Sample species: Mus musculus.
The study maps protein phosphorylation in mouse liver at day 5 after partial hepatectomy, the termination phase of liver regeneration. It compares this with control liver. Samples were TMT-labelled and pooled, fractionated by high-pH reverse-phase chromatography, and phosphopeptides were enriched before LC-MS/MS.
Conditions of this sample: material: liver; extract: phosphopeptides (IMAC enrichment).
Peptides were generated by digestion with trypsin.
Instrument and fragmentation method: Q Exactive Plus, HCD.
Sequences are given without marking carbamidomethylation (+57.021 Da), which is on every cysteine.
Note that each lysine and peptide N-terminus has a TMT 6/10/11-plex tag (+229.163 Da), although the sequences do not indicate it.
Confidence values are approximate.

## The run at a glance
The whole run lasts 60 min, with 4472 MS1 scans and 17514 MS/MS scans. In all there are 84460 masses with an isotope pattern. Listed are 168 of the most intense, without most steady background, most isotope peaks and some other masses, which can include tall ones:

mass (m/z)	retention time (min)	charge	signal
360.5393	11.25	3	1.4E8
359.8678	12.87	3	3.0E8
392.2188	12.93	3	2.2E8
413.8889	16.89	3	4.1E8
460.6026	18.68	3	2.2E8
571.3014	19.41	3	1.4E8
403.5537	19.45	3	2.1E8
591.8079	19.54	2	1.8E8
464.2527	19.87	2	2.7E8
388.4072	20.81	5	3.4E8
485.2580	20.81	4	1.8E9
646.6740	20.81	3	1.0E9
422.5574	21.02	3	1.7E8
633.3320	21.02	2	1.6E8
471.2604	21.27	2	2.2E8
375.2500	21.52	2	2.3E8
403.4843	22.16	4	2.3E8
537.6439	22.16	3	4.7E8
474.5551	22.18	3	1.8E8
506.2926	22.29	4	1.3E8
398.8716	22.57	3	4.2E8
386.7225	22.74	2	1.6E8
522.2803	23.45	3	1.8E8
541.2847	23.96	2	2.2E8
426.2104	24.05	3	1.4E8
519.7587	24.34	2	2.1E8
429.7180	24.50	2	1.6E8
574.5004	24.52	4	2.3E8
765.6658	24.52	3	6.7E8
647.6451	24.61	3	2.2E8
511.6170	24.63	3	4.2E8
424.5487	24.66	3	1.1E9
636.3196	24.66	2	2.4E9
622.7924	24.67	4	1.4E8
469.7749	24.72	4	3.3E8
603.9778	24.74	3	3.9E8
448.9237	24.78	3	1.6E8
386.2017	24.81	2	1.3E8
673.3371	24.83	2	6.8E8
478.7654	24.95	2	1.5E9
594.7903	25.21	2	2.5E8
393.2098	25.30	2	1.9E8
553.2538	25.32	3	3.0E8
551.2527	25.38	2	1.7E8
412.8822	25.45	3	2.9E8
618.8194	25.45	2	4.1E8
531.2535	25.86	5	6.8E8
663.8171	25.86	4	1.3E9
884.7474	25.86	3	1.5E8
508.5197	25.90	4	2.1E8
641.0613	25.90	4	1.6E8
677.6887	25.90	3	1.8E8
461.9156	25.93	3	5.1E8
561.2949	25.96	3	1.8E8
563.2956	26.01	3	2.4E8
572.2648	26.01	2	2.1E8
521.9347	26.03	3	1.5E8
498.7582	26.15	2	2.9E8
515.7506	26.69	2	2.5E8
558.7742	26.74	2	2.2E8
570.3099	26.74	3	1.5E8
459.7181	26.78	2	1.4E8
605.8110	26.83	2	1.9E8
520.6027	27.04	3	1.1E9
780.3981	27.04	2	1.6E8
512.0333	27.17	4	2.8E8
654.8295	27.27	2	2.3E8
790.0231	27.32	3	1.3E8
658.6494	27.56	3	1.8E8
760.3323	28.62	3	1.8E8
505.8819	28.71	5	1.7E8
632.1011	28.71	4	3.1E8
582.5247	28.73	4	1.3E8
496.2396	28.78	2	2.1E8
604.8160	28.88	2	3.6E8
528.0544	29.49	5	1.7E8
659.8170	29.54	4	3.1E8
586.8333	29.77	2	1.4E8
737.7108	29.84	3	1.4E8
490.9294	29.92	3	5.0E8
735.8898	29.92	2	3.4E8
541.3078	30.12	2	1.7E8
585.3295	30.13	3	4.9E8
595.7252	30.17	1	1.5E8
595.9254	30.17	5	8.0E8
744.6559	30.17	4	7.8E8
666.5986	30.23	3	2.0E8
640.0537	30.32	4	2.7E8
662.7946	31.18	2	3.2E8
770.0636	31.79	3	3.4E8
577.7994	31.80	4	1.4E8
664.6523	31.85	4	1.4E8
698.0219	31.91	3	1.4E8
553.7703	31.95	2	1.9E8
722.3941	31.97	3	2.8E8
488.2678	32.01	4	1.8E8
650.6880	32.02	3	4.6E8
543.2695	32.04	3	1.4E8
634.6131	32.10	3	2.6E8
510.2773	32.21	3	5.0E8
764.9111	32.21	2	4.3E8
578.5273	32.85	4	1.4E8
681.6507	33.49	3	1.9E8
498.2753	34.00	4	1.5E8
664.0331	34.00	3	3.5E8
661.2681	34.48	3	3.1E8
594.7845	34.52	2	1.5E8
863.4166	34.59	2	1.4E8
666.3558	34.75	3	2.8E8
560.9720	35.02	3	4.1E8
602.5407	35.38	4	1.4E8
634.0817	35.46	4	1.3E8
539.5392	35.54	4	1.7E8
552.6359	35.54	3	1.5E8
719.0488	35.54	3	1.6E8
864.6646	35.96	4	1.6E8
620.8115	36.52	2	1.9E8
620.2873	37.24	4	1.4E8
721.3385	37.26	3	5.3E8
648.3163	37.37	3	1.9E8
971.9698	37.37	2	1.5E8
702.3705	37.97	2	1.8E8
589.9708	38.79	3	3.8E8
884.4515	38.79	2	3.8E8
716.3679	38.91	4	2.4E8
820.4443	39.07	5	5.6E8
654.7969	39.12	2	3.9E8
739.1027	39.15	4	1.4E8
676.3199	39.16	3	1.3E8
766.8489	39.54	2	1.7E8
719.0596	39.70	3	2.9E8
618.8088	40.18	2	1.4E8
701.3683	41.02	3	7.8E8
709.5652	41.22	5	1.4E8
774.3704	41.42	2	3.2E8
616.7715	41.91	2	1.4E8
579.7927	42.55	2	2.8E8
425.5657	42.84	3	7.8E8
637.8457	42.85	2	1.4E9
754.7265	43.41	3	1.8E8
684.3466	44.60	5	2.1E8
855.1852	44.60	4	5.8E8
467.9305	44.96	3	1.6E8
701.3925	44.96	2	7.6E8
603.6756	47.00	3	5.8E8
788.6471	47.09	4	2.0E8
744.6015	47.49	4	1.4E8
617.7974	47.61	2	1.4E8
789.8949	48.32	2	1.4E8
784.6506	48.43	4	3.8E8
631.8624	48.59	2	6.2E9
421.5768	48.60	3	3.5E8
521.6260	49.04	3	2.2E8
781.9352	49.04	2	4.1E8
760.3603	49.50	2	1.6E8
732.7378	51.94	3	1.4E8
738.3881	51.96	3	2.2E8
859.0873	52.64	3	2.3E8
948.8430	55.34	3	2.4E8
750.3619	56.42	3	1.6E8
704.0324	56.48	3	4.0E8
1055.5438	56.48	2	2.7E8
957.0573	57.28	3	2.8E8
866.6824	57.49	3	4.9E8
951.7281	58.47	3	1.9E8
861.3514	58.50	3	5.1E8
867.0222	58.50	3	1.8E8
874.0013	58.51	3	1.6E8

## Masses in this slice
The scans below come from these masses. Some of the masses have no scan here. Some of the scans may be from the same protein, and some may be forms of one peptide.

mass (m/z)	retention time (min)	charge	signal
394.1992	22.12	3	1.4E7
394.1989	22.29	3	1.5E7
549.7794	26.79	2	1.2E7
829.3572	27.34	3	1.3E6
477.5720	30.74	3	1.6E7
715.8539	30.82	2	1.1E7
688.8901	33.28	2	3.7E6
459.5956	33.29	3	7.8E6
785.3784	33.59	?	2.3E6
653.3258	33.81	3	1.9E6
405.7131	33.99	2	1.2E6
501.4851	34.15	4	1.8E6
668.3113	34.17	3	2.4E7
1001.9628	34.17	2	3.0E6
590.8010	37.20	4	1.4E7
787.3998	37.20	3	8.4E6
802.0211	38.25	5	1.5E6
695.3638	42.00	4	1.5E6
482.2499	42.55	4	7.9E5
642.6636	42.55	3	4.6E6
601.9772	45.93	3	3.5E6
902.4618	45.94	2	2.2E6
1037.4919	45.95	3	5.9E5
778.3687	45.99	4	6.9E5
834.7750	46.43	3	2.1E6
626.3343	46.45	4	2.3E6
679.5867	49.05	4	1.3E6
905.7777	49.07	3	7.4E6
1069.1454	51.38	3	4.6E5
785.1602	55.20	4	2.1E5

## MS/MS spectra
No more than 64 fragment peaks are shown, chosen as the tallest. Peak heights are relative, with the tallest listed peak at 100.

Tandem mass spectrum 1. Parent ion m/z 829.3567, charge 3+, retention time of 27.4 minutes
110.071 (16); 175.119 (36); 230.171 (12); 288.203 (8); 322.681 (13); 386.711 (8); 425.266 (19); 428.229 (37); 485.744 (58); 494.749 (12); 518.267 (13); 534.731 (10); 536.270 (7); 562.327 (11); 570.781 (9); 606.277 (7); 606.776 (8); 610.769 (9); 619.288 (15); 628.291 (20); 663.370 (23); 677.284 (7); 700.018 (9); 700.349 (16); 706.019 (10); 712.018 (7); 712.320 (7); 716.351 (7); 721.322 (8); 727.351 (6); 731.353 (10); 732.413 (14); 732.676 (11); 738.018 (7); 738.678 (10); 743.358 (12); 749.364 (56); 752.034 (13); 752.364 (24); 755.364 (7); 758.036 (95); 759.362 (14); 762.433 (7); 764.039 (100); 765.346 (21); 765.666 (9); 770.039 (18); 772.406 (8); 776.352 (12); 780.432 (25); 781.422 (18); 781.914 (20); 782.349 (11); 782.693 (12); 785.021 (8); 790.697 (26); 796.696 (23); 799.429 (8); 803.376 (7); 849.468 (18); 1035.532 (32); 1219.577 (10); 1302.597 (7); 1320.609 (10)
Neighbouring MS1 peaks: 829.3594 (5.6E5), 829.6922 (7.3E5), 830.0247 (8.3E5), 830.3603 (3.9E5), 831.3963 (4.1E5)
Matched peaks: 175.119 [y1 +R], 288.203 [y2 +I], 425.266 [y3 +H], 562.327 [y4 +H], 663.370 [y5 +T], 762.433 [y6 +V], 849.468 [y7 +S], 1035.532 [y9 +GE], 518.267 [y9^2+], 322.681 [b3^2+ +REE], 772.406 [b4 +Q], 386.711 [b4^2+], 534.731 [b6^2+ +T(+79.97)D], 1219.577 [y11-H3PO4], 428.229 [b5-H3PO4^2+], 485.744 [b6-H3PO4^2+], 536.270 [b7-H3PO4^2+], 677.284 [b9-H3PO4^2+], 796.696 [parent-H3PO4^3+], 110.071 [imm. H], 230.171 [tag ion]
Matches: {"REEQT(+79.97)DTS(+79.97)DGESVTHHIR": "90%", "REEQT(+79.97)DT(+79.97)SDGESVTHHIR": "10%"}

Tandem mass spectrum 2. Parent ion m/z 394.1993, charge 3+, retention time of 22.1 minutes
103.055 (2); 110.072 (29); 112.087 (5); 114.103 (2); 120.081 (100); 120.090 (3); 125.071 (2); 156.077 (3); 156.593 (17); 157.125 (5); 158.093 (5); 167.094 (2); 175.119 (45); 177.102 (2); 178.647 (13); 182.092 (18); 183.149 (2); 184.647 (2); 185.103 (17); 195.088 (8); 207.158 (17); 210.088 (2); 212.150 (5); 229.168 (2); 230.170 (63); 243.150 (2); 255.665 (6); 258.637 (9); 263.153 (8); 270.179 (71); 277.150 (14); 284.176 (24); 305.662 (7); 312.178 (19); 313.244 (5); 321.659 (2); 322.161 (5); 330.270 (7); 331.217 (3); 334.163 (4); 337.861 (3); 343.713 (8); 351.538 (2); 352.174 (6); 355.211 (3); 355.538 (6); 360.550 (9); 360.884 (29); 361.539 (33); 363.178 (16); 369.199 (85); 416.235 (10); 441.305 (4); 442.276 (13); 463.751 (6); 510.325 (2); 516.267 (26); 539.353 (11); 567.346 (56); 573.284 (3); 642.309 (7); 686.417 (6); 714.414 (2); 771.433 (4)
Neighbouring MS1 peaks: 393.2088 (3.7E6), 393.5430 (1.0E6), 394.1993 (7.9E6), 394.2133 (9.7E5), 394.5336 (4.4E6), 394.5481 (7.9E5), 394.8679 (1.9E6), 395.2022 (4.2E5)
Matched peaks: 175.119 [y1 +R], 312.178 [y2 +H], 156.593 [y2^2+], 369.199 [y3 +G], 185.103 [y3^2+], 331.217 [b1 +T], 363.178 [b4^2+ +T(+79.97)RG], 158.093 [y1-NH3], 352.174 [y3-NH3], 714.414 [b5-H3PO4], 771.433 [b6-H3PO4], 361.539 [parent-H3PO4^3+], 110.072 [imm. H], 112.087 [imm. R-NH3], 230.170 [tag ion]
Matches: {"TT(+79.97)RGSGHR": "45%", "TTRGS(+79.97)GHR": "35%", "T(+79.97)TRGSGHR": "10%"}

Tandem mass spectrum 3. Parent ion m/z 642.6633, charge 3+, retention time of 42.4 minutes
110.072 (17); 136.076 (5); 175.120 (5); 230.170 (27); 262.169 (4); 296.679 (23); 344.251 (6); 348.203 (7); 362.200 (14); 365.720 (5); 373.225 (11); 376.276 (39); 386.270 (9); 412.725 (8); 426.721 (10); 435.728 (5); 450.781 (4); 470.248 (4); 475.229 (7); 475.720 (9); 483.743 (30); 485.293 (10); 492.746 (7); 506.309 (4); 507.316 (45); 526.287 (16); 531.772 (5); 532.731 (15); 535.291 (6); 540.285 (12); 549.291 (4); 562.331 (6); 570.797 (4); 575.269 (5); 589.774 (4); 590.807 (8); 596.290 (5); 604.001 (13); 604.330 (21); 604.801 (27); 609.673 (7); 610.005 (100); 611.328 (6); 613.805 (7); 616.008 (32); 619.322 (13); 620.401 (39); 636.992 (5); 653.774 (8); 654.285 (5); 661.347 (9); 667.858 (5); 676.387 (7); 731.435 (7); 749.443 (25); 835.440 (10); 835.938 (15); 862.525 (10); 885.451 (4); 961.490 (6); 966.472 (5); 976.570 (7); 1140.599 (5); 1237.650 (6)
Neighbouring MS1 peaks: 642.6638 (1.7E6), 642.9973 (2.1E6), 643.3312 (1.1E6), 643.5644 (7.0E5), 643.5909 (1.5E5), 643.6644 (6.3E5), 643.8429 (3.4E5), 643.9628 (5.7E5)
Matched peaks: 376.276 [y1 +K], 507.316 [y2 +M], 620.401 [y3 +L], 749.443 [y4 +E], 862.525 [y5 +L], 976.570 [y6 +N], 386.270 [b1 +R], 262.169 [b2^2+ +H], 532.731 [b6^2+], 731.435 [y4-H2O], 296.679 [b3-H3PO4^2+], 362.200 [b4-H3PO4^2+], 426.721 [b5-H3PO4^2+], 966.472 [b6-H3PO4], 483.743 [b6-H3PO4^2+], 540.285 [b7-H3PO4^2+], 604.801 [b8-H3PO4^2+], 661.347 [b9-H3PO4^2+], 610.005 [parent-H3PO4^3+], 636.992 [parent-NH3^3+], 110.072 [imm. H], 230.170 [tag ion]
Matches: {"RHS(+79.97)MENLELMK": "99%"}

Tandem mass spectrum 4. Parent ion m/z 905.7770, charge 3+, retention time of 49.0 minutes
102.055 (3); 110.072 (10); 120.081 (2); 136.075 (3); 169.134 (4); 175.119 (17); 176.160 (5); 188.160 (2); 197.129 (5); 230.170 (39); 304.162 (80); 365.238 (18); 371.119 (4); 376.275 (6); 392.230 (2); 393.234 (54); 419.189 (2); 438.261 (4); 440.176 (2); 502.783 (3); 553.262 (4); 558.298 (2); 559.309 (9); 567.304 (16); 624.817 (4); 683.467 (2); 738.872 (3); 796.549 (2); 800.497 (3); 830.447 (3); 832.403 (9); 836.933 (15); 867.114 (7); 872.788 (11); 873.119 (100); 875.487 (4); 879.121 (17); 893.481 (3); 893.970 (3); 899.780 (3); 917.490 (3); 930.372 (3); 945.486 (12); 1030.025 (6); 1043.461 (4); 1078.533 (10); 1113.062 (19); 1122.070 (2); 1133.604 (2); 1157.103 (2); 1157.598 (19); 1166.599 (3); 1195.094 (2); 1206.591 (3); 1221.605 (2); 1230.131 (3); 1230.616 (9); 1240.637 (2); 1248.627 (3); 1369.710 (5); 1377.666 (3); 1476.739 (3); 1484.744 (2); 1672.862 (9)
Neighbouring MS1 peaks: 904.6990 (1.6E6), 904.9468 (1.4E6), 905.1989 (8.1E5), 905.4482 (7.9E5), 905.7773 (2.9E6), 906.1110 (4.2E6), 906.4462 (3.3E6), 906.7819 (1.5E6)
Matched peaks: 175.119 [y1 +R], 304.162 [y2 +E], 419.189 [y3 +D], 438.261 [y5^2+ +KV], 502.783 [y6^2+ +E], 1133.604 [y7 +E], 567.304 [y7^2+], 1248.627 [y8 +D], 624.817 [y8^2+], 1377.666 [y9 +E], 1476.739 [y10 +V], 738.872 [y10^2+], 1672.862 [y12 +PV], 836.933 [y12^2+], 893.481 [y13^2+ +I], 1030.025 [y16^2+ +GSE], 393.234 [b1 +Y], 930.372 [b6], 1043.461 [b7 +I], 1206.591 [b17^2+], 558.298 [y7-H2O^2+], 1230.616 [y8-H2O], 1113.062 [y18-H3PO4^2+], 559.309 [b3-H3PO4], 832.403 [b6-H3PO4], 945.486 [b7-H3PO4], 1369.710 [b11-H3PO4], 1484.744 [b12-H3PO4], 1157.598 [b17-H3PO4^2+], 365.238 [a1], 873.119 [parent-H3PO4^3+], 899.780 [parent-H2O^3+], 169.134 [internal PV-CO], 197.129 [internal PV], 102.055 [imm. E], 136.075 [imm. Y], 230.170 [tag ion]
Matches: {"YPS(+79.97)GSEIPVVEDEEKVDER": "95%", "YPSGS(+79.97)EIPVVEDEEKVDER": "5%"}

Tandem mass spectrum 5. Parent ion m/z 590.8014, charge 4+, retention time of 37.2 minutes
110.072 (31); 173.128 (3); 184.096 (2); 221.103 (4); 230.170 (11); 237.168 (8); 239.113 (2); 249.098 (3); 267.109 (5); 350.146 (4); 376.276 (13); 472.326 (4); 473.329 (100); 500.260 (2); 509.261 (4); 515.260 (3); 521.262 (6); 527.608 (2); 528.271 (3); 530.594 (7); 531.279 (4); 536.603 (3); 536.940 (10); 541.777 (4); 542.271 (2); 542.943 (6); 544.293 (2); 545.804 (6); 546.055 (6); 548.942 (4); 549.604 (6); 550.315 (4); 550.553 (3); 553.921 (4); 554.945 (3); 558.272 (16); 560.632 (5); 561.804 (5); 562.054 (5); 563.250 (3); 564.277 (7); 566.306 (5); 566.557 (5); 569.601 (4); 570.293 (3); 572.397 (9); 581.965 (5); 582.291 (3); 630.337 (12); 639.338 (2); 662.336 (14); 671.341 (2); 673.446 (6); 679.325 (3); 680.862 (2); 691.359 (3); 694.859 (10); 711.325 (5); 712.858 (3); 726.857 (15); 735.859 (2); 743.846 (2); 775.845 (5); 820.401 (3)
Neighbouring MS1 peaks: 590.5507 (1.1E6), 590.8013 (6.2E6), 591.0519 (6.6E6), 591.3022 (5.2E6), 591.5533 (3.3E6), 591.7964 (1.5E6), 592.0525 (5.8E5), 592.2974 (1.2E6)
Matched peaks: 376.276 [y1 +K], 473.329 [y2 +P], 237.168 [y2^2+], 572.397 [y3 +V], 673.446 [y4 +T], 711.325 [b7^2+], 775.845 [b8^2+ +E], 563.250 [b9^3+ +H], 662.336 [b7-H3PO4^2+], 726.857 [b8-H3PO4^2+], 566.306 [parent-H3PO4^4+], 221.103 [internal HT-H2O], 239.113 [internal HT], 249.098 [internal EH-H2O], 267.109 [internal EH], 110.072 [imm. H], 230.170 [tag ion], 566.557 [parent-H3PO4^4+ 13C]
Matches: {"EM(+15.99)EKS(+79.97)FDEHTVPK": "99%"}

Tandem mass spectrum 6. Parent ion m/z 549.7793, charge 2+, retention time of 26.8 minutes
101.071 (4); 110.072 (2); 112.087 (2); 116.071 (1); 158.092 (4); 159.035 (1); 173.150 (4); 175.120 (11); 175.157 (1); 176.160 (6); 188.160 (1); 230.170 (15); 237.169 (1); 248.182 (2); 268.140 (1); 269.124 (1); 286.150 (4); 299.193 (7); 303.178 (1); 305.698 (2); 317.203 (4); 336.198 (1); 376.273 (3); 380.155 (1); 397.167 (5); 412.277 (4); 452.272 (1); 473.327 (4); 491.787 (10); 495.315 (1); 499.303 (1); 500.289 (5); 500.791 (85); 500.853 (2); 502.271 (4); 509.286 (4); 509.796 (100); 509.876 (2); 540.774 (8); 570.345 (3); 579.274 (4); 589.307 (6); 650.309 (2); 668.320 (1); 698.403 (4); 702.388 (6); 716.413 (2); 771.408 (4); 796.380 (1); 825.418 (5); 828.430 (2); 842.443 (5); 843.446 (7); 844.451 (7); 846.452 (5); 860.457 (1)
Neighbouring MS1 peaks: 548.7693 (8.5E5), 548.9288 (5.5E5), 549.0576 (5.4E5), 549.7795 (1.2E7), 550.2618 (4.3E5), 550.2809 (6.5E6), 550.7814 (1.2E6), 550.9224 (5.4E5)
Matched peaks: 175.120 [y1 +R], 303.178 [y2 +Q], 502.271 [y4 +AQ], 589.307 [y5 +S], 702.388 [y6 +I], 397.167 [b1 +S(+79.97)], 668.320 [b4 +ISA], 796.380 [b5 +Q], 158.092 [y1-NH3], 286.150 [y2-NH3], 412.277 [b2-H3PO4], 499.303 [b3-H3PO4], 579.274 [b3-H2O], 570.345 [b4-H3PO4], 650.309 [b4-H2O], 698.403 [b5-H3PO4], 500.791 [parent-H3PO4^2+], 540.774 [parent-H2O^2+], 101.071 [imm. Q], 112.087 [imm. R-NH3], 230.170 [tag ion]
Matches: {"S(+79.97)ISAQQR": "99%"}

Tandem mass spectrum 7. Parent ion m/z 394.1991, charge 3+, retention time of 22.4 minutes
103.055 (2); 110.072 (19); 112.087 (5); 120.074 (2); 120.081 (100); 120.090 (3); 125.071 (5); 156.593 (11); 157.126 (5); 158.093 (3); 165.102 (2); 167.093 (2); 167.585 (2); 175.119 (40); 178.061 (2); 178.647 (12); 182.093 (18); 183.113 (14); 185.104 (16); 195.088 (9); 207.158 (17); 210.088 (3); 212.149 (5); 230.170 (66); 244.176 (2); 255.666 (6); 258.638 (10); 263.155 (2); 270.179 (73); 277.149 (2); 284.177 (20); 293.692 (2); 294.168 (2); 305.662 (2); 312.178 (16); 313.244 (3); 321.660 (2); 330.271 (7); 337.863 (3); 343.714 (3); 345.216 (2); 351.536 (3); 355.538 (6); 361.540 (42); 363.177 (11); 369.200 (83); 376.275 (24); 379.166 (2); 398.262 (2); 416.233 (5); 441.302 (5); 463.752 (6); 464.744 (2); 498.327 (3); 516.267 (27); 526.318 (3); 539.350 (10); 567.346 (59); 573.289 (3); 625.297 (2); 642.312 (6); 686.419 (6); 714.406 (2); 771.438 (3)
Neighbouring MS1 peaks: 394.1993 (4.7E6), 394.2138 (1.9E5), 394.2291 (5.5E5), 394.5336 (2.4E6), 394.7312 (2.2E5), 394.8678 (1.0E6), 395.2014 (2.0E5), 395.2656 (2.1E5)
Matched peaks: 175.119 [y1 +R], 312.178 [y2 +H], 156.593 [y2^2+], 369.200 [y3 +G], 185.104 [y3^2+], 363.177 [b4^2+], 158.093 [y1-NH3], 294.168 [y2-H2O], 714.406 [b5-H3PO4], 771.438 [b6-H3PO4], 361.540 [parent-H3PO4^3+], 110.072 [imm. H], 112.087 [imm. R-NH3], 230.170 [tag ion]
Matches: {"T(+79.97)TRGSGHR": "35%", "TTRGS(+79.97)GHR": "30%", "TT(+79.97)RGSGHR": "15%"}

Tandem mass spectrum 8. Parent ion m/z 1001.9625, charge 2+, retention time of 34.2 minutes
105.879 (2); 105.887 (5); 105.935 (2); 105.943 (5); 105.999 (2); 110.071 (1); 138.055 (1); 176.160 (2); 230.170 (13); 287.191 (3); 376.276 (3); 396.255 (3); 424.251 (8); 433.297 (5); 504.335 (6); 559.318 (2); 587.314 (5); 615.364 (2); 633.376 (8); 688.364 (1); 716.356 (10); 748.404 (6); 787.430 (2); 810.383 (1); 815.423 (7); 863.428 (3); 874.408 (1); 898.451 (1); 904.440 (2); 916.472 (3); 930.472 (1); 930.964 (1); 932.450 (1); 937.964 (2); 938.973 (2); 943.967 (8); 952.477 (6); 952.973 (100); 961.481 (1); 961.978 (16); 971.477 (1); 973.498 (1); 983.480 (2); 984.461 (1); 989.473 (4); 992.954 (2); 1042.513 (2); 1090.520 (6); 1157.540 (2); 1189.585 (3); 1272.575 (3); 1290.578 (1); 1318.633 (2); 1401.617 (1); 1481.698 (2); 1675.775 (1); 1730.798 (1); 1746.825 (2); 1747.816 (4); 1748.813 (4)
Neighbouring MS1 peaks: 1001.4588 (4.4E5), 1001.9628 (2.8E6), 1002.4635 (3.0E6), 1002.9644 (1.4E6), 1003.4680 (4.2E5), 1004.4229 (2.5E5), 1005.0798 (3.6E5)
Matched peaks: 376.276 [y1 +K], 433.297 [y2 +G], 504.335 [y3 +A], 633.376 [y4 +E], 748.404 [y5 +D], 863.428 [y6 +D], 287.191 [b1 +G], 424.251 [b2 +H], 587.314 [b3 +Y], 716.356 [b4 +E], 815.423 [b5 +V], 916.472 [b6 +T], 973.498 [b7 +G], 615.364 [y4-H2O], 932.450 [y7-H3PO4], 989.473 [y8-H3PO4], 1090.520 [y9-H3PO4], 1189.585 [y10-H3PO4], 1318.633 [y11-H3PO4], 1481.698 [y12-H3PO4], 1042.513 [b8-H3PO4], 1157.540 [b9-H3PO4], 1272.575 [b10-H3PO4], 1401.617 [b11-H3PO4], 396.255 [a2], 559.318 [a3], 688.364 [a4], 787.430 [a5], 952.973 [parent-H3PO4^2+], 992.954 [parent-H2O^2+], 110.071 [imm. H], 230.170 [tag ion]
Matches: {"GHYEVTGS(+79.97)DDEAGK": "99%"}

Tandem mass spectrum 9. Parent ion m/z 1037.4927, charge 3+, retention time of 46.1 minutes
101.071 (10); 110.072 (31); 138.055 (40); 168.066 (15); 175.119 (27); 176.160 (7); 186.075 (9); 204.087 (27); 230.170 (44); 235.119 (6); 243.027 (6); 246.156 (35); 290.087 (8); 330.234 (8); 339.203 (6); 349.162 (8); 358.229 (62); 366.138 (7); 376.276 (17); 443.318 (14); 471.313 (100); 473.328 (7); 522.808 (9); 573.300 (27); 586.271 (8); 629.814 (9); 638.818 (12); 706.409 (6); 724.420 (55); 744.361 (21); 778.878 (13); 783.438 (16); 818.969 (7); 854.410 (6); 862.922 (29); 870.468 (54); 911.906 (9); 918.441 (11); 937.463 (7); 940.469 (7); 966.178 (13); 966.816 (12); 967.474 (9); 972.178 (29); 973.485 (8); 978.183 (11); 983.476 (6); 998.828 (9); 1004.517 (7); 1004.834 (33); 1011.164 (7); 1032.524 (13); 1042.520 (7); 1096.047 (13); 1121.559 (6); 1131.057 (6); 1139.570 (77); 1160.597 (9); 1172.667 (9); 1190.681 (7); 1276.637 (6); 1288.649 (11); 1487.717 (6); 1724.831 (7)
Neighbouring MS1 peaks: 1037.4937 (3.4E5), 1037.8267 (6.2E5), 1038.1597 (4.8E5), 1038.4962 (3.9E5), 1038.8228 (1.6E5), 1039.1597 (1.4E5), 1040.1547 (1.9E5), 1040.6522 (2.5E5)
Matched peaks: 175.119 [y1 +R], 246.156 [y2 +A], 573.300 [y5 +PTE], 783.438 [y7 +PL], 870.468 [y8 +S], 1042.520 [y10 +GD], 1139.570 [y11 +P], 1276.637 [y12 +H], 638.818 [y12^2+], 1487.717 [y14 +PN], 744.361 [y14^2+], 911.906 [y17^2+ +PAS(+79.97)], 358.229 [b1 +Q], 471.313 [b2 +I], 1032.524 [b7], 1160.597 [b8 +Q], 1288.649 [b9 +Q], 1121.559 [y11-H2O], 629.814 [y12-H2O^2+], 778.878 [y15-H3PO4^2+], 1724.831 [y17-H3PO4], 862.922 [y17-H3PO4^2+], 1096.047 [y21-H3PO4^2+], 724.420 [b5-H3PO4], 1190.681 [b9-H3PO4], 937.463 [b15-H3PO4^2+], 330.234 [a1], 443.318 [a2], 1004.834 [parent-H3PO4^3+], 235.119 [internal HP], 339.203 [internal PLQ], 349.162 [internal PNH], 101.071 [imm. Q], 110.072 [imm. H], 230.170 [tag ion]
Matches: {"QIPSS(+79.97)PLQQPAS(+79.97)PNHPGDSPLPTEAR": "90%", "QIPS(+79.97)SPLQQPAS(+79.97)PNHPGDSPLPTEAR": "5%"}

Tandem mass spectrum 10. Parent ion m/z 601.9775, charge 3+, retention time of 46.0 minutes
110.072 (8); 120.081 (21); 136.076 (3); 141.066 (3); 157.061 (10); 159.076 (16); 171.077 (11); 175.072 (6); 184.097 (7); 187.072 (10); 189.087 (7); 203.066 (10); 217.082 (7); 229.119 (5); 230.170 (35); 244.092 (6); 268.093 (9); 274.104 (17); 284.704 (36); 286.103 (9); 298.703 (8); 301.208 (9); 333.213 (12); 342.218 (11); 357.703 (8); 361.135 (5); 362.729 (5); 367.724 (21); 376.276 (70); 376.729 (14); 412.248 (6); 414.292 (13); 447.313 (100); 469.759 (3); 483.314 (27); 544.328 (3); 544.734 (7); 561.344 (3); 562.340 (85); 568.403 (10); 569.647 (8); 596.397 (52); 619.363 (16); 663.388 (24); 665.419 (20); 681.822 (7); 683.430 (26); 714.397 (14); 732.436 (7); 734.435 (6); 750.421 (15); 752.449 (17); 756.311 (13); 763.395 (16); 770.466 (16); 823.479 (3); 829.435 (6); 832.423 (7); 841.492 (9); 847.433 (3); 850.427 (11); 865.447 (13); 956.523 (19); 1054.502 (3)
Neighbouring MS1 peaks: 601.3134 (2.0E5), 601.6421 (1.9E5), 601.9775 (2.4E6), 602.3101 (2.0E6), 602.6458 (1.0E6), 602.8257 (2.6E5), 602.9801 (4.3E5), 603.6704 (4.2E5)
Matched peaks: 376.276 [y1 +K], 447.313 [y2 +A], 562.340 [y3 +D], 663.388 [y4 +T], 750.421 [y5 +S], 865.447 [y6 +D], 301.208 [b1 +A], 414.292 [b2 +L], 1054.502 [b8], 544.328 [y3-H2O], 847.433 [y6-H2O], 483.314 [b3-H3PO4], 596.397 [b4-H3PO4], 683.430 [b5-H3PO4], 763.395 [b5-H2O], 770.466 [b6-H3PO4], 850.427 [b6-H2O], 841.492 [b7-H3PO4], 956.523 [b8-H3PO4], 141.066 [internal SA-H2O], 157.061 [internal SS-H2O], 159.076 [internal SA], 171.077 [internal ST-H2O], 175.072 [internal SS], 187.072 [internal AD], 189.087 [internal ST], 203.066 [internal DS], 217.082 [internal TD], 274.104 [internal SAD], 361.135 [internal SSAD], 230.170 [tag ion]
Matches: {"ALS(+79.97)LSSADSTDAK": "99%"}

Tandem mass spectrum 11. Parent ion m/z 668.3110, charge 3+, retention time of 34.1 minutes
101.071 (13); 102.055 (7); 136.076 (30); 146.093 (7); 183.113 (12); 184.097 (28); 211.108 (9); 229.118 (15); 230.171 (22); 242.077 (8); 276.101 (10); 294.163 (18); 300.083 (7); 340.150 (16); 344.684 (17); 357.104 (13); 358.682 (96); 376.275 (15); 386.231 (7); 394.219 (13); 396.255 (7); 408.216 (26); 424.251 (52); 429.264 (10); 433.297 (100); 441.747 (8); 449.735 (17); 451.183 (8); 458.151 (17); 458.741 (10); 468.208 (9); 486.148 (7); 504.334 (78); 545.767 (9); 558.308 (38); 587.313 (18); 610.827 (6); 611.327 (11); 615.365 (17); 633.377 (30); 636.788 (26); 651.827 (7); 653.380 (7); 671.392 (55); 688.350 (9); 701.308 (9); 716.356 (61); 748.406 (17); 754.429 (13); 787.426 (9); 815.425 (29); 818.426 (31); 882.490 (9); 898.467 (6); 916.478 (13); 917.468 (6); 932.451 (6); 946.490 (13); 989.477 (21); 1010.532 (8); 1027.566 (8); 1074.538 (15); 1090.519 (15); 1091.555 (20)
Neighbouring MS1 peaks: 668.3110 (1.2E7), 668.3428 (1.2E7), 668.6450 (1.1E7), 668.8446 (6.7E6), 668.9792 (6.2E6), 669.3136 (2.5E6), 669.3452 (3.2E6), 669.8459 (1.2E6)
Same neutral mass as scan 8, in a different charge state and at about the same time. Recurring here: that scan's b4, b5, b6, y1, y2, y3, y4 and y5.
Matched peaks: 376.275 [y1 +K], 433.297 [y2 +G], 504.334 [y3 +A], 633.377 [y4 +E], 748.406 [y5 +D], 424.251 [b2 +GH], 587.313 [b3 +Y], 294.163 [b3^2+], 716.356 [b4 +E], 358.682 [b4^2+], 815.425 [b5 +V], 408.216 [b5^2+], 916.478 [b6 +T], 458.741 [b6^2+], 615.365 [y4-H2O], 932.451 [y7-H3PO4], 989.477 [y8-H3PO4], 1090.519 [y9-H3PO4], 545.767 [y9-H3PO4^2+], 898.467 [b6-H2O], 449.735 [b6-H2O^2+], 636.788 [b10-H3PO4^2+], 701.308 [b11-H3PO4^2+], 396.255 [a2], 787.426 [a5], 211.108 [internal EV-H2O], 229.118 [internal EV], 102.055 [imm. E], 136.076 [imm. Y], 230.171 [tag ion]
Matches: {"GHYEVTGS(+79.97)DDEAGK": "99%"}

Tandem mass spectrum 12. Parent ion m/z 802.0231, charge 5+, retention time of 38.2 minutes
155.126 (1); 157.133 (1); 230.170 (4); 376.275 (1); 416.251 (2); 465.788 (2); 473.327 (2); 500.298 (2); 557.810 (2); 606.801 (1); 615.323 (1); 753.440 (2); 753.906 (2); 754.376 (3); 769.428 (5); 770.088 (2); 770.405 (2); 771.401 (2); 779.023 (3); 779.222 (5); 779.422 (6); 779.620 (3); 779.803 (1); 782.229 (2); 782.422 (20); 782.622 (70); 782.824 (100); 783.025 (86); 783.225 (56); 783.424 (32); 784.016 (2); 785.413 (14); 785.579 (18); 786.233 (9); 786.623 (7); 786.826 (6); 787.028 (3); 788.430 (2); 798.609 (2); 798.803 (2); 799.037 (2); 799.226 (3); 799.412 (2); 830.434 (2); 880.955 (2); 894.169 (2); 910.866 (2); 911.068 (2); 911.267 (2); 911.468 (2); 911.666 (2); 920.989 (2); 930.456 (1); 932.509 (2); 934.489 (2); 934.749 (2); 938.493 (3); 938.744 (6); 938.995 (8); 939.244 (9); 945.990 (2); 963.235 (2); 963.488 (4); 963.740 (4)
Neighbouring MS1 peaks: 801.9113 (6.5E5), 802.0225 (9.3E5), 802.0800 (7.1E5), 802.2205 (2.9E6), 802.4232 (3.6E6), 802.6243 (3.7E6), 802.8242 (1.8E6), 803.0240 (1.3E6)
Matched peaks: none made
Matches: not identified

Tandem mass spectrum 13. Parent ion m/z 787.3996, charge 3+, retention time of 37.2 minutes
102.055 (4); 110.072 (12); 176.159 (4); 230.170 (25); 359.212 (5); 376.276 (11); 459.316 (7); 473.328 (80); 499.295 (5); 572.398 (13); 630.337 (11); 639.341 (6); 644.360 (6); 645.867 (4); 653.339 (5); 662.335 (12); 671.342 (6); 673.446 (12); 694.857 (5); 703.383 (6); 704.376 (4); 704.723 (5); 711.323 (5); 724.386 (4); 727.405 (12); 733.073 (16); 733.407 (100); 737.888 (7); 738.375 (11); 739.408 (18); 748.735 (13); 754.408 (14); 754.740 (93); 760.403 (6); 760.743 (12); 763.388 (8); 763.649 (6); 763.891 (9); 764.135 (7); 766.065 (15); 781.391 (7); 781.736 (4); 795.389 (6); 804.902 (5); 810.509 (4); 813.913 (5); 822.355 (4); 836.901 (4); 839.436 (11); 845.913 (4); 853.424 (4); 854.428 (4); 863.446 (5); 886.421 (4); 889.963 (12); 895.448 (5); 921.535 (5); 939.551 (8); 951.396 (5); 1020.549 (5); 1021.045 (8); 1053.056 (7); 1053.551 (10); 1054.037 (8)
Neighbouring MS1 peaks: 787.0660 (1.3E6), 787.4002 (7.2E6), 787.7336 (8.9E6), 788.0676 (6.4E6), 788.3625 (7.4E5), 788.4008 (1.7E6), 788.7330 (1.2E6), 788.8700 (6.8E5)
The same neutral mass as scan 5, at another charge and at about the same time. Shared peaks include scan 5's b7^2+, y1, y2, y3 and y4.
Matched peaks: 376.276 [y1 +K], 473.328 [y2 +P], 572.398 [y3 +V], 673.446 [y4 +T], 810.509 [y5 +H], 939.551 [y6 +E], 863.446 [y10^2+], 359.212 [b1 +E], 711.323 [b7^2+], 921.535 [y6-H2O], 662.335 [b7-H3PO4^2+], 795.389 [b9-H3PO4^2+], 845.913 [b10-H3PO4^2+], 895.448 [b11-H3PO4^2+], 754.740 [parent-H3PO4^3+], 766.065 [parent-CH4SO^3+], 781.391 [parent-H2O^3+], 781.736 [parent-NH3^3+], 102.055 [imm. E], 110.072 [imm. H], 230.170 [tag ion]
Matches: {"EM(+15.99)EKS(+79.97)FDEHTVPK": "99%"}

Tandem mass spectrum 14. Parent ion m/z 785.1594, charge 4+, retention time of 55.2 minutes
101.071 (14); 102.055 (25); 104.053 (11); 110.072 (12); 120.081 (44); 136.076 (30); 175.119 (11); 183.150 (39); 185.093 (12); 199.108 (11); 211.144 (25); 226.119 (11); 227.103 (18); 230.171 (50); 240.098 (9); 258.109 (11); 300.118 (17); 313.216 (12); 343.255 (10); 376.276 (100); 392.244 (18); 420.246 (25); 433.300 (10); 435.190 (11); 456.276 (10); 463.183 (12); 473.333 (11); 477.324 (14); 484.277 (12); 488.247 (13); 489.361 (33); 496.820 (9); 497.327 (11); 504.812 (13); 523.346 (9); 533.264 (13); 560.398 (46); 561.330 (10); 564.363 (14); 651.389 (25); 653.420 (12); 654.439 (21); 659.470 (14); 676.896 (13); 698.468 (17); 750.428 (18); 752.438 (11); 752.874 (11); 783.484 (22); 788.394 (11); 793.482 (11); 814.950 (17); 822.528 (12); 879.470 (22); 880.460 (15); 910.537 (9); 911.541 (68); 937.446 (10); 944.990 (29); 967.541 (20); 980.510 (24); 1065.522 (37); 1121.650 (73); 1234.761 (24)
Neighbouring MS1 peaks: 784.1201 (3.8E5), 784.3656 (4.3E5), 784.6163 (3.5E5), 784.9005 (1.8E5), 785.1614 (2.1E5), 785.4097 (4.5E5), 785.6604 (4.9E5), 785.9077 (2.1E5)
Matched peaks: 376.276 [y1 +K], 477.324 [y2 +T], 651.389 [y4 +SS], 752.438 [y5 +T], 676.896 [y8^2+ +KEN], 750.428 [y9^2+ +F], 814.950 [y10^2+ +E], 879.470 [y11^2+ +E], 944.990 [y12^2+ +M], 980.510 [y13^2+ +A], 1065.522 [b8], 653.420 [b4-H3PO4], 967.541 [b8-H3PO4], 240.098 [internal EGA-H2O], 258.109 [internal EGA], 101.071 [imm. Q], 102.055 [imm. E], 104.053 [imm. M], 120.081 [imm. F], 230.171 [tag ion]
Matches: {"QLS(+79.97)LEGAGLAMEEFKENTSSTK": "95%"}

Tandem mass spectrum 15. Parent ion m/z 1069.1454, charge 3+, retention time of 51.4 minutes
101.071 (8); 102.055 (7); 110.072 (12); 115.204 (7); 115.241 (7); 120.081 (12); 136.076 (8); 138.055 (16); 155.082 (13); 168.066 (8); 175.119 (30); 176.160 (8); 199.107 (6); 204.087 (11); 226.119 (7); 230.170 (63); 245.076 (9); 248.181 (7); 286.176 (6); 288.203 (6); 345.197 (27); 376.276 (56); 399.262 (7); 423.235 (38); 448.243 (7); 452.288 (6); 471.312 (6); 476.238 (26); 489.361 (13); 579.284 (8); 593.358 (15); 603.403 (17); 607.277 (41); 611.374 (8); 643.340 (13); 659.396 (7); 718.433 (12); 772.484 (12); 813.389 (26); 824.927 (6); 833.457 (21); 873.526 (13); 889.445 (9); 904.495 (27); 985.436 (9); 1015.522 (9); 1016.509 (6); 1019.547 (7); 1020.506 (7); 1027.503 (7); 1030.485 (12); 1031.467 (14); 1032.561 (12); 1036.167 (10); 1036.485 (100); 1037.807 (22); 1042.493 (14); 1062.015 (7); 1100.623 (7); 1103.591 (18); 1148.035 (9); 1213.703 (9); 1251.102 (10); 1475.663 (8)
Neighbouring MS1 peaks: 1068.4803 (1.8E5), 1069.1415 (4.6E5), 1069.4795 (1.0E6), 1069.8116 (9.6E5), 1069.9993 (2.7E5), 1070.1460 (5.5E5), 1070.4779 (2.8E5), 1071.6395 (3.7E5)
Matched peaks: 175.119 [y1 +R], 423.235 [y3 +FT], 813.389 [y6 +FQD], 985.436 [y8 +GD], 345.197 [b1 +D], 476.238 [b2 +M], 607.277 [b3 +M], 824.927 [b10^2+], 889.445 [b11^2+ +E], 1027.503 [b13^2+ +FE], 1251.102 [y19-H3PO4^2+], 1062.015 [b14-H3PO4^2+], 1148.035 [b16-H3PO4^2+], 448.243 [a2], 579.284 [a3], 1036.485 [parent-H3PO4^3+], 101.071 [imm. Q], 102.055 [imm. E], 120.081 [imm. F], 230.170 [tag ion]
Matches: {"DMMPQTTEQKEFES(+79.97)GDFQDFTR": "90%"}

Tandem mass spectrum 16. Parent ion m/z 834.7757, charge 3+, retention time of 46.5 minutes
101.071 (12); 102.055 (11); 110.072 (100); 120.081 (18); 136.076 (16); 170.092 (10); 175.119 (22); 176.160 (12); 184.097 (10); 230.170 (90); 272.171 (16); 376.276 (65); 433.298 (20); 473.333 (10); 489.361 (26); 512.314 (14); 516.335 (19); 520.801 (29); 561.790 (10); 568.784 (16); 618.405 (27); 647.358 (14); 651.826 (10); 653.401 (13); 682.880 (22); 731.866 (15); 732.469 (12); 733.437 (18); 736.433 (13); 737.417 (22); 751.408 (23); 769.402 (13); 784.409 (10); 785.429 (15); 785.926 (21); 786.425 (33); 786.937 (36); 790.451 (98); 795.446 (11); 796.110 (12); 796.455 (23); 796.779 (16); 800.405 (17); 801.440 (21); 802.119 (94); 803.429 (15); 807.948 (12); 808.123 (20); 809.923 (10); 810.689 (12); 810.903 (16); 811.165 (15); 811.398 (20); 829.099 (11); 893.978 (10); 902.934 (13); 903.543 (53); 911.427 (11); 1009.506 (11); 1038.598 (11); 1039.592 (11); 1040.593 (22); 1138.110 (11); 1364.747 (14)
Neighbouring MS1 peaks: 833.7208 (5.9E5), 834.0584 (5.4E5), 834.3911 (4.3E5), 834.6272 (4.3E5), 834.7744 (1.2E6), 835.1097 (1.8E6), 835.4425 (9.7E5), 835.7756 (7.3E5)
Matched peaks: 376.276 [y1 +K], 489.361 [y2 +L], 618.405 [y3 +E], 733.437 [y4 +D], 790.451 [y5 +G], 903.543 [y6 +L], 1040.593 [y7 +H], 520.801 [y7^2+], 769.402 [y13^2+], 568.784 [b8^2+], 731.866 [b12^2+], 800.405 [b13^2+ +H], 512.314 [b3-H3PO4], 1038.598 [b8-H3PO4], 651.826 [b10-H2O^2+], 647.358 [b11-H3PO4^2+], 1364.747 [b12-H3PO4], 682.880 [b12-H3PO4^2+], 751.408 [b13-H3PO4^2+], 807.948 [b14-H3PO4^2+], 893.978 [b16-H3PO4^2+], 802.119 [parent-H3PO4^3+], 829.099 [parent-NH3^3+], 102.055 [imm. E], 110.072 [imm. H], 230.170 [tag ion], 1039.592 [b8-H3PO4 13C]
Matches: {"RGS(+79.97)LELGNPSAAHLGDELK": "95%"}

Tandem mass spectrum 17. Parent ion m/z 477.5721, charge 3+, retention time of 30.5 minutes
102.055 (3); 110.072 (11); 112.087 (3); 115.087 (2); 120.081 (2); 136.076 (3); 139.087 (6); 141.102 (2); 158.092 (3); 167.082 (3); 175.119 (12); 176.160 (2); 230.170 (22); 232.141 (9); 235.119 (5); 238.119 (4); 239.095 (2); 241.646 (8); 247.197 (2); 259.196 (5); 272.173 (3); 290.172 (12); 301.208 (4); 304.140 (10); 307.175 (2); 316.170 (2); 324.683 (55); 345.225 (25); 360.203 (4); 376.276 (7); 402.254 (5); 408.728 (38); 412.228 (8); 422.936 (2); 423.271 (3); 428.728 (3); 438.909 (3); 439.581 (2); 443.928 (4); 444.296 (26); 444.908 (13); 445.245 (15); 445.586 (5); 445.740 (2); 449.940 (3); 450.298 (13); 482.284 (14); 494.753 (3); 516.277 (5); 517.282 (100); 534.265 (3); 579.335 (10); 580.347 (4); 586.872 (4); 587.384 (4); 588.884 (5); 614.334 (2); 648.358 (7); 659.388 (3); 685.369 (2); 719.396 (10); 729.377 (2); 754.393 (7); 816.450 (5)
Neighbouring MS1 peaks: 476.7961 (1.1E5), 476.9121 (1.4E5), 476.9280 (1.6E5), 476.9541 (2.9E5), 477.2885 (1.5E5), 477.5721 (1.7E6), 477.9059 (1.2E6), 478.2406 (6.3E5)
Matched peaks: 175.119 [y1 +R], 232.141 [y2 +G], 345.225 [y3 +I], 482.284 [y4 +H], 241.646 [y4^2+], 579.335 [y5 +P], 290.172 [y5^2+], 301.208 [b1 +A], 402.254 [b2 +T], 517.282 [b3 +D], 614.334 [b4 +P], 685.369 [b5 +A], 158.092 [y1-NH3], 648.358 [y6-H3PO4], 324.683 [y6-H3PO4^2+], 719.396 [y7-H3PO4], 360.203 [y7-H3PO4^2+], 816.450 [y8-H3PO4], 408.728 [y8-H3PO4^2+], 754.393 [b6-H3PO4], 494.753 [b8-H3PO4^2+], 444.908 [parent-H3PO4^3+], 235.119 [internal PH], 110.072 [imm. H], 112.087 [imm. R-NH3], 230.170 [tag ion], 445.245 [parent-H3PO4^3+ 13C]
Matches: {"ATDPAS(+79.97)PHIGR": "99%"}

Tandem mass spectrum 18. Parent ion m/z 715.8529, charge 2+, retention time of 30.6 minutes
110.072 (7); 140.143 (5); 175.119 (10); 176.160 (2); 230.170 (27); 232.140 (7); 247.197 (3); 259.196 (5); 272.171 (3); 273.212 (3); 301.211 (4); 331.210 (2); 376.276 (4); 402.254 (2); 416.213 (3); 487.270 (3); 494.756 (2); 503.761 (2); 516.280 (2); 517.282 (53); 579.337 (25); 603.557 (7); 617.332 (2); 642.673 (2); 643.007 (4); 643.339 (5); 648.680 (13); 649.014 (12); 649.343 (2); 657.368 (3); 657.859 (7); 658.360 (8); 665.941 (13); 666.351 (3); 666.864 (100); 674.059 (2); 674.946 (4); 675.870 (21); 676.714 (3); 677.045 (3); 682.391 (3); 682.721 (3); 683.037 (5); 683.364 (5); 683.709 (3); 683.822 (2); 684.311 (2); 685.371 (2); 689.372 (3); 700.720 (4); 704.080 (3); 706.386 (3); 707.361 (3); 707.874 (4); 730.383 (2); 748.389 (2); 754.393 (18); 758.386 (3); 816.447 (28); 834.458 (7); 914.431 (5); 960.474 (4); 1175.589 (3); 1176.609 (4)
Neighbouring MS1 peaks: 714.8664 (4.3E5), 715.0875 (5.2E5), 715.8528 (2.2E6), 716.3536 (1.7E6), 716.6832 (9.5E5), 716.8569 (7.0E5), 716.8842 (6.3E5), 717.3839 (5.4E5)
Same neutral mass as scan 17, at another charge and at about the same time. Shared peaks include scan 17's b1, b2, b3, b5, y1, y2 and y5.
Matched peaks: 175.119 [y1 +R], 232.140 [y2 +G], 579.337 [y5 +PHI], 914.431 [y8 +PAS(+79.97)], 301.211 [b1 +A], 402.254 [b2 +T], 517.282 [b3 +D], 685.371 [b5 +PA], 816.447 [y8-H3PO4], 754.393 [b6-H3PO4], 494.756 [b8-H3PO4^2+], 273.212 [a1], 666.864 [parent-H3PO4^2+], 110.072 [imm. H], 230.170 [tag ion]
Matches: {"ATDPAS(+79.97)PHIGR": "99%"}

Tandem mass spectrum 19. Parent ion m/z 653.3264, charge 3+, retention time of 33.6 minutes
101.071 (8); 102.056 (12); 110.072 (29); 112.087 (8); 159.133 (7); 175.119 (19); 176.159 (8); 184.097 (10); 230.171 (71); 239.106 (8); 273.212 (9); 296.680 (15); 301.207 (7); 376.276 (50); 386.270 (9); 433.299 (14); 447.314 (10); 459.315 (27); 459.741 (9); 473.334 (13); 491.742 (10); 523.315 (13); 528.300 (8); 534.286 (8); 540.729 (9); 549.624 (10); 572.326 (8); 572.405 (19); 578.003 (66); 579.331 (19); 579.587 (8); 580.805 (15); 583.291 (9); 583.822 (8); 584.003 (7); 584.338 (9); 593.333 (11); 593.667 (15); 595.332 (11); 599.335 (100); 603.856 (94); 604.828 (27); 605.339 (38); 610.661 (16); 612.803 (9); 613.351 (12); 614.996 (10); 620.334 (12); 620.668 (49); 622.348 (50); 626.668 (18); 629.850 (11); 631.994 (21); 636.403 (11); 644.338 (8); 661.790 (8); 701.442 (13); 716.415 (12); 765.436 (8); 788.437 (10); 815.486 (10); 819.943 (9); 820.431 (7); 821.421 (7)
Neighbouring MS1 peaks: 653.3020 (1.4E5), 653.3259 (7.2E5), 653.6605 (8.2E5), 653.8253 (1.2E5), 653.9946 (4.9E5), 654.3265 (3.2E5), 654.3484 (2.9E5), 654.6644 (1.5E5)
Matched peaks: 376.276 [y1 +K], 523.315 [y2 +M(+15.99)], 636.403 [y3 +L], 765.436 [y4 +E], 386.270 [b1 +R], 540.729 [b6^2+], 661.790 [b8^2+ +LE], 459.315 [y2-CH4SO], 701.442 [y4-CH4SO], 296.680 [b3-H3PO4^2+], 491.742 [b6-H3PO4^2+], 612.803 [b8-H3PO4^2+], 620.668 [parent-H3PO4^3+], 631.994 [parent-CH4SO^3+], 102.056 [imm. E], 110.072 [imm. H], 112.087 [imm. R-NH3], 230.171 [tag ion]
Matches: {"RHS(+79.97)M(+15.99)ENLELM(+15.99)K": "99%"}

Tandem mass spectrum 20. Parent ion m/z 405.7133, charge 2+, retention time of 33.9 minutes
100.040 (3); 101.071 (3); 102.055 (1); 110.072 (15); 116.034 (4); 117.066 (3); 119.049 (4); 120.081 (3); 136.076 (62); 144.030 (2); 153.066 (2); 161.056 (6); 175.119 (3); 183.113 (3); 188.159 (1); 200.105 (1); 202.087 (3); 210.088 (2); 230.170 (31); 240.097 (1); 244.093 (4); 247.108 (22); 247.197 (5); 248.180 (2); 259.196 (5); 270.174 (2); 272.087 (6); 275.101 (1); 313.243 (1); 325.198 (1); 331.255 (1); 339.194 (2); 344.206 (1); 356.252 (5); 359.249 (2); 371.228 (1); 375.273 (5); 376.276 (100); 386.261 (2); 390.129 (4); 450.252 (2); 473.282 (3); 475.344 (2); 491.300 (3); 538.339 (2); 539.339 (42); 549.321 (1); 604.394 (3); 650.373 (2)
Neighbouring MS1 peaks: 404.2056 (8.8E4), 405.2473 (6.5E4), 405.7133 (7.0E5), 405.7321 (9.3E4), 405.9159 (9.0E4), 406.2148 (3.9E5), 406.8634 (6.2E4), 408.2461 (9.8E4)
Matched peaks: none made
Matches: unidentified

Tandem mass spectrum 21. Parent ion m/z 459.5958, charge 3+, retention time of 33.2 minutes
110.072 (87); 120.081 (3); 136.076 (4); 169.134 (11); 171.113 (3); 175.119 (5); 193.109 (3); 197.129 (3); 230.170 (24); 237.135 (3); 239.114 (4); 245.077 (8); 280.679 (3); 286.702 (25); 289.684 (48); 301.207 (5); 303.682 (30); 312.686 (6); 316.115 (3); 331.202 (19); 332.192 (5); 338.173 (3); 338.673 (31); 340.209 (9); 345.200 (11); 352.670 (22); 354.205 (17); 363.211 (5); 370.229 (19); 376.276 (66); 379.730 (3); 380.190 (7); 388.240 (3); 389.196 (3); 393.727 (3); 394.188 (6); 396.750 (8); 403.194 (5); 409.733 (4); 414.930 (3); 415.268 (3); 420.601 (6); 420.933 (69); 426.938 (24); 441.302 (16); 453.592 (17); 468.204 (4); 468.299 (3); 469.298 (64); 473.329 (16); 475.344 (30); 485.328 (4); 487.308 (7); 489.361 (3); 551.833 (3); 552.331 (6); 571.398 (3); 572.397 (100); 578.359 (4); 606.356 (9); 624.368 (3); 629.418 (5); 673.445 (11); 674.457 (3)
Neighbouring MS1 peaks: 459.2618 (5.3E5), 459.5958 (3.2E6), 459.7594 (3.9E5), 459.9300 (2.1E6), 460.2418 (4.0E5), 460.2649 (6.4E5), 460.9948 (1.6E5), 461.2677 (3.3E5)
Matched peaks: 376.276 [y1 +K], 475.344 [y2 +V], 572.397 [y3 +P], 286.702 [y3^2+], 673.445 [y4 +T], 301.207 [b1 +A], 468.204 [b2 +S(+79.97)], 352.670 [b4^2+ +VH], 403.194 [b5^2+ +T], 396.750 [y5-H2O^2+], 370.229 [b2-H3PO4], 469.298 [b3-H3PO4], 606.356 [b4-H3PO4], 303.682 [b4-H3PO4^2+], 354.205 [b5-H3PO4^2+], 394.188 [b5-H2O^2+], 426.938 [parent-H3PO4^3+], 453.592 [parent-H2O^3+], 169.134 [internal PV-CO], 197.129 [internal PV], 237.135 [internal VH], 239.114 [internal HT], 110.072 [imm. H], 230.170 [tag ion]
Matches: {"AS(+79.97)VHTPVK": "90%", "ASVHT(+79.97)PVK": "5%"}

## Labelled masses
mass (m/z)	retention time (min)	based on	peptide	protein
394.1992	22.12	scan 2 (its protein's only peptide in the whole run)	TT(+79.97)RGSGHR (site uncertain)	RIKEN cDNA 4930596D02 gene (Q3V0H9) (rests on one peptide)
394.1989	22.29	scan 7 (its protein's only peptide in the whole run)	T(+79.97)TRGSGHR (site uncertain)	RIKEN cDNA 4930596D02 gene (Q3V0H9) (rests on one peptide)
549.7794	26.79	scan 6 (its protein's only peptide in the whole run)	S(+79.97)ISAQQR	Arhgef40 (rests on one peptide)
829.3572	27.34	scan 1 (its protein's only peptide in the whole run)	REEQT(+79.97)DTS(+79.97)DGESVTHHIR (site uncertain)	Gnl1 (rests on one peptide)
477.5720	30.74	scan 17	ATDPAS(+79.97)PHIGR	Svil
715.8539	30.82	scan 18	ATDPAS(+79.97)PHIGR	Svil
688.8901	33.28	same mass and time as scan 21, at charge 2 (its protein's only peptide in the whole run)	AS(+79.97)VHTPVK (site uncertain)	Acap2 (rests on one peptide)
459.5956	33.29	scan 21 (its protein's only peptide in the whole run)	AS(+79.97)VHTPVK (site uncertain)	Acap2 (rests on one peptide)
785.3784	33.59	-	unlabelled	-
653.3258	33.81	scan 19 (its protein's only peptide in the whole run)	RHS(+79.97)M(+15.99)ENLELM(+15.99)K	Gpsm2 (rests on one peptide)
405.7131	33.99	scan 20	unlabelled	-
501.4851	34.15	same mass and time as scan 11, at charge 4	GHYEVTGS(+79.97)DDEAGK	Ahnak
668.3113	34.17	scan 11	GHYEVTGS(+79.97)DDEAGK	Ahnak
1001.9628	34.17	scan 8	GHYEVTGS(+79.97)DDEAGK	Ahnak
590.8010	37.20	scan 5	EM(+15.99)EKS(+79.97)FDEHTVPK	Svil
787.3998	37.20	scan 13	EM(+15.99)EKS(+79.97)FDEHTVPK	Svil
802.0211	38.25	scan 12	unlabelled	-
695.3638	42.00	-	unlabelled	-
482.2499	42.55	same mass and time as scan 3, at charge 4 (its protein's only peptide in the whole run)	RHS(+79.97)MENLELMK	Gpsm2 (rests on one peptide)
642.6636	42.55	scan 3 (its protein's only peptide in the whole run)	RHS(+79.97)MENLELMK	Gpsm2 (rests on one peptide)
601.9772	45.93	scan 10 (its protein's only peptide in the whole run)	ALS(+79.97)LSSADSTDAK	Prrc2b (rests on one peptide)
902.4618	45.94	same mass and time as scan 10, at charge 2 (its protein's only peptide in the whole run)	ALS(+79.97)LSSADSTDAK	Prrc2b (rests on one peptide)
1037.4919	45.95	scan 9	QIPSS(+79.97)PLQQPAS(+79.97)PNHPGDSPLPTEAR (site uncertain)	Svil
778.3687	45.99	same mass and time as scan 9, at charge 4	QIPSS(+79.97)PLQQPAS(+79.97)PNHPGDSPLPTEAR (site uncertain)	Svil
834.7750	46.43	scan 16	RGS(+79.97)LELGNPSAAHLGDELK	Svil
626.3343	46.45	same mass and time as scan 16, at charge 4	RGS(+79.97)LELGNPSAAHLGDELK	Svil
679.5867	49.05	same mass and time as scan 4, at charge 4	YPS(+79.97)GSEIPVVEDEEKVDER (site uncertain)	Svil
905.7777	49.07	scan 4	YPS(+79.97)GSEIPVVEDEEKVDER (site uncertain)	Svil
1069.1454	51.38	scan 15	DMMPQTTEQKEFES(+79.97)GDFQDFTR	Synrg
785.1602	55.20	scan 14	QLS(+79.97)LEGAGLAMEEFKENTSSTK	Synrg

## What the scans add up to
- Scans 4, 5, 9, 13, 16, 17 and 18: 5 peptides of Supervillin (Svil, Q8K4L3). These scans cover residues 45-55, 230-255, 630-648, 662-674 and 958-976 of its 2170 residues.
- Scans 14 and 15: 2 peptides of Synergin gamma (Synrg, Q5SV85). These scans cover residues 742-763 and 961-982 of its 1306 residues.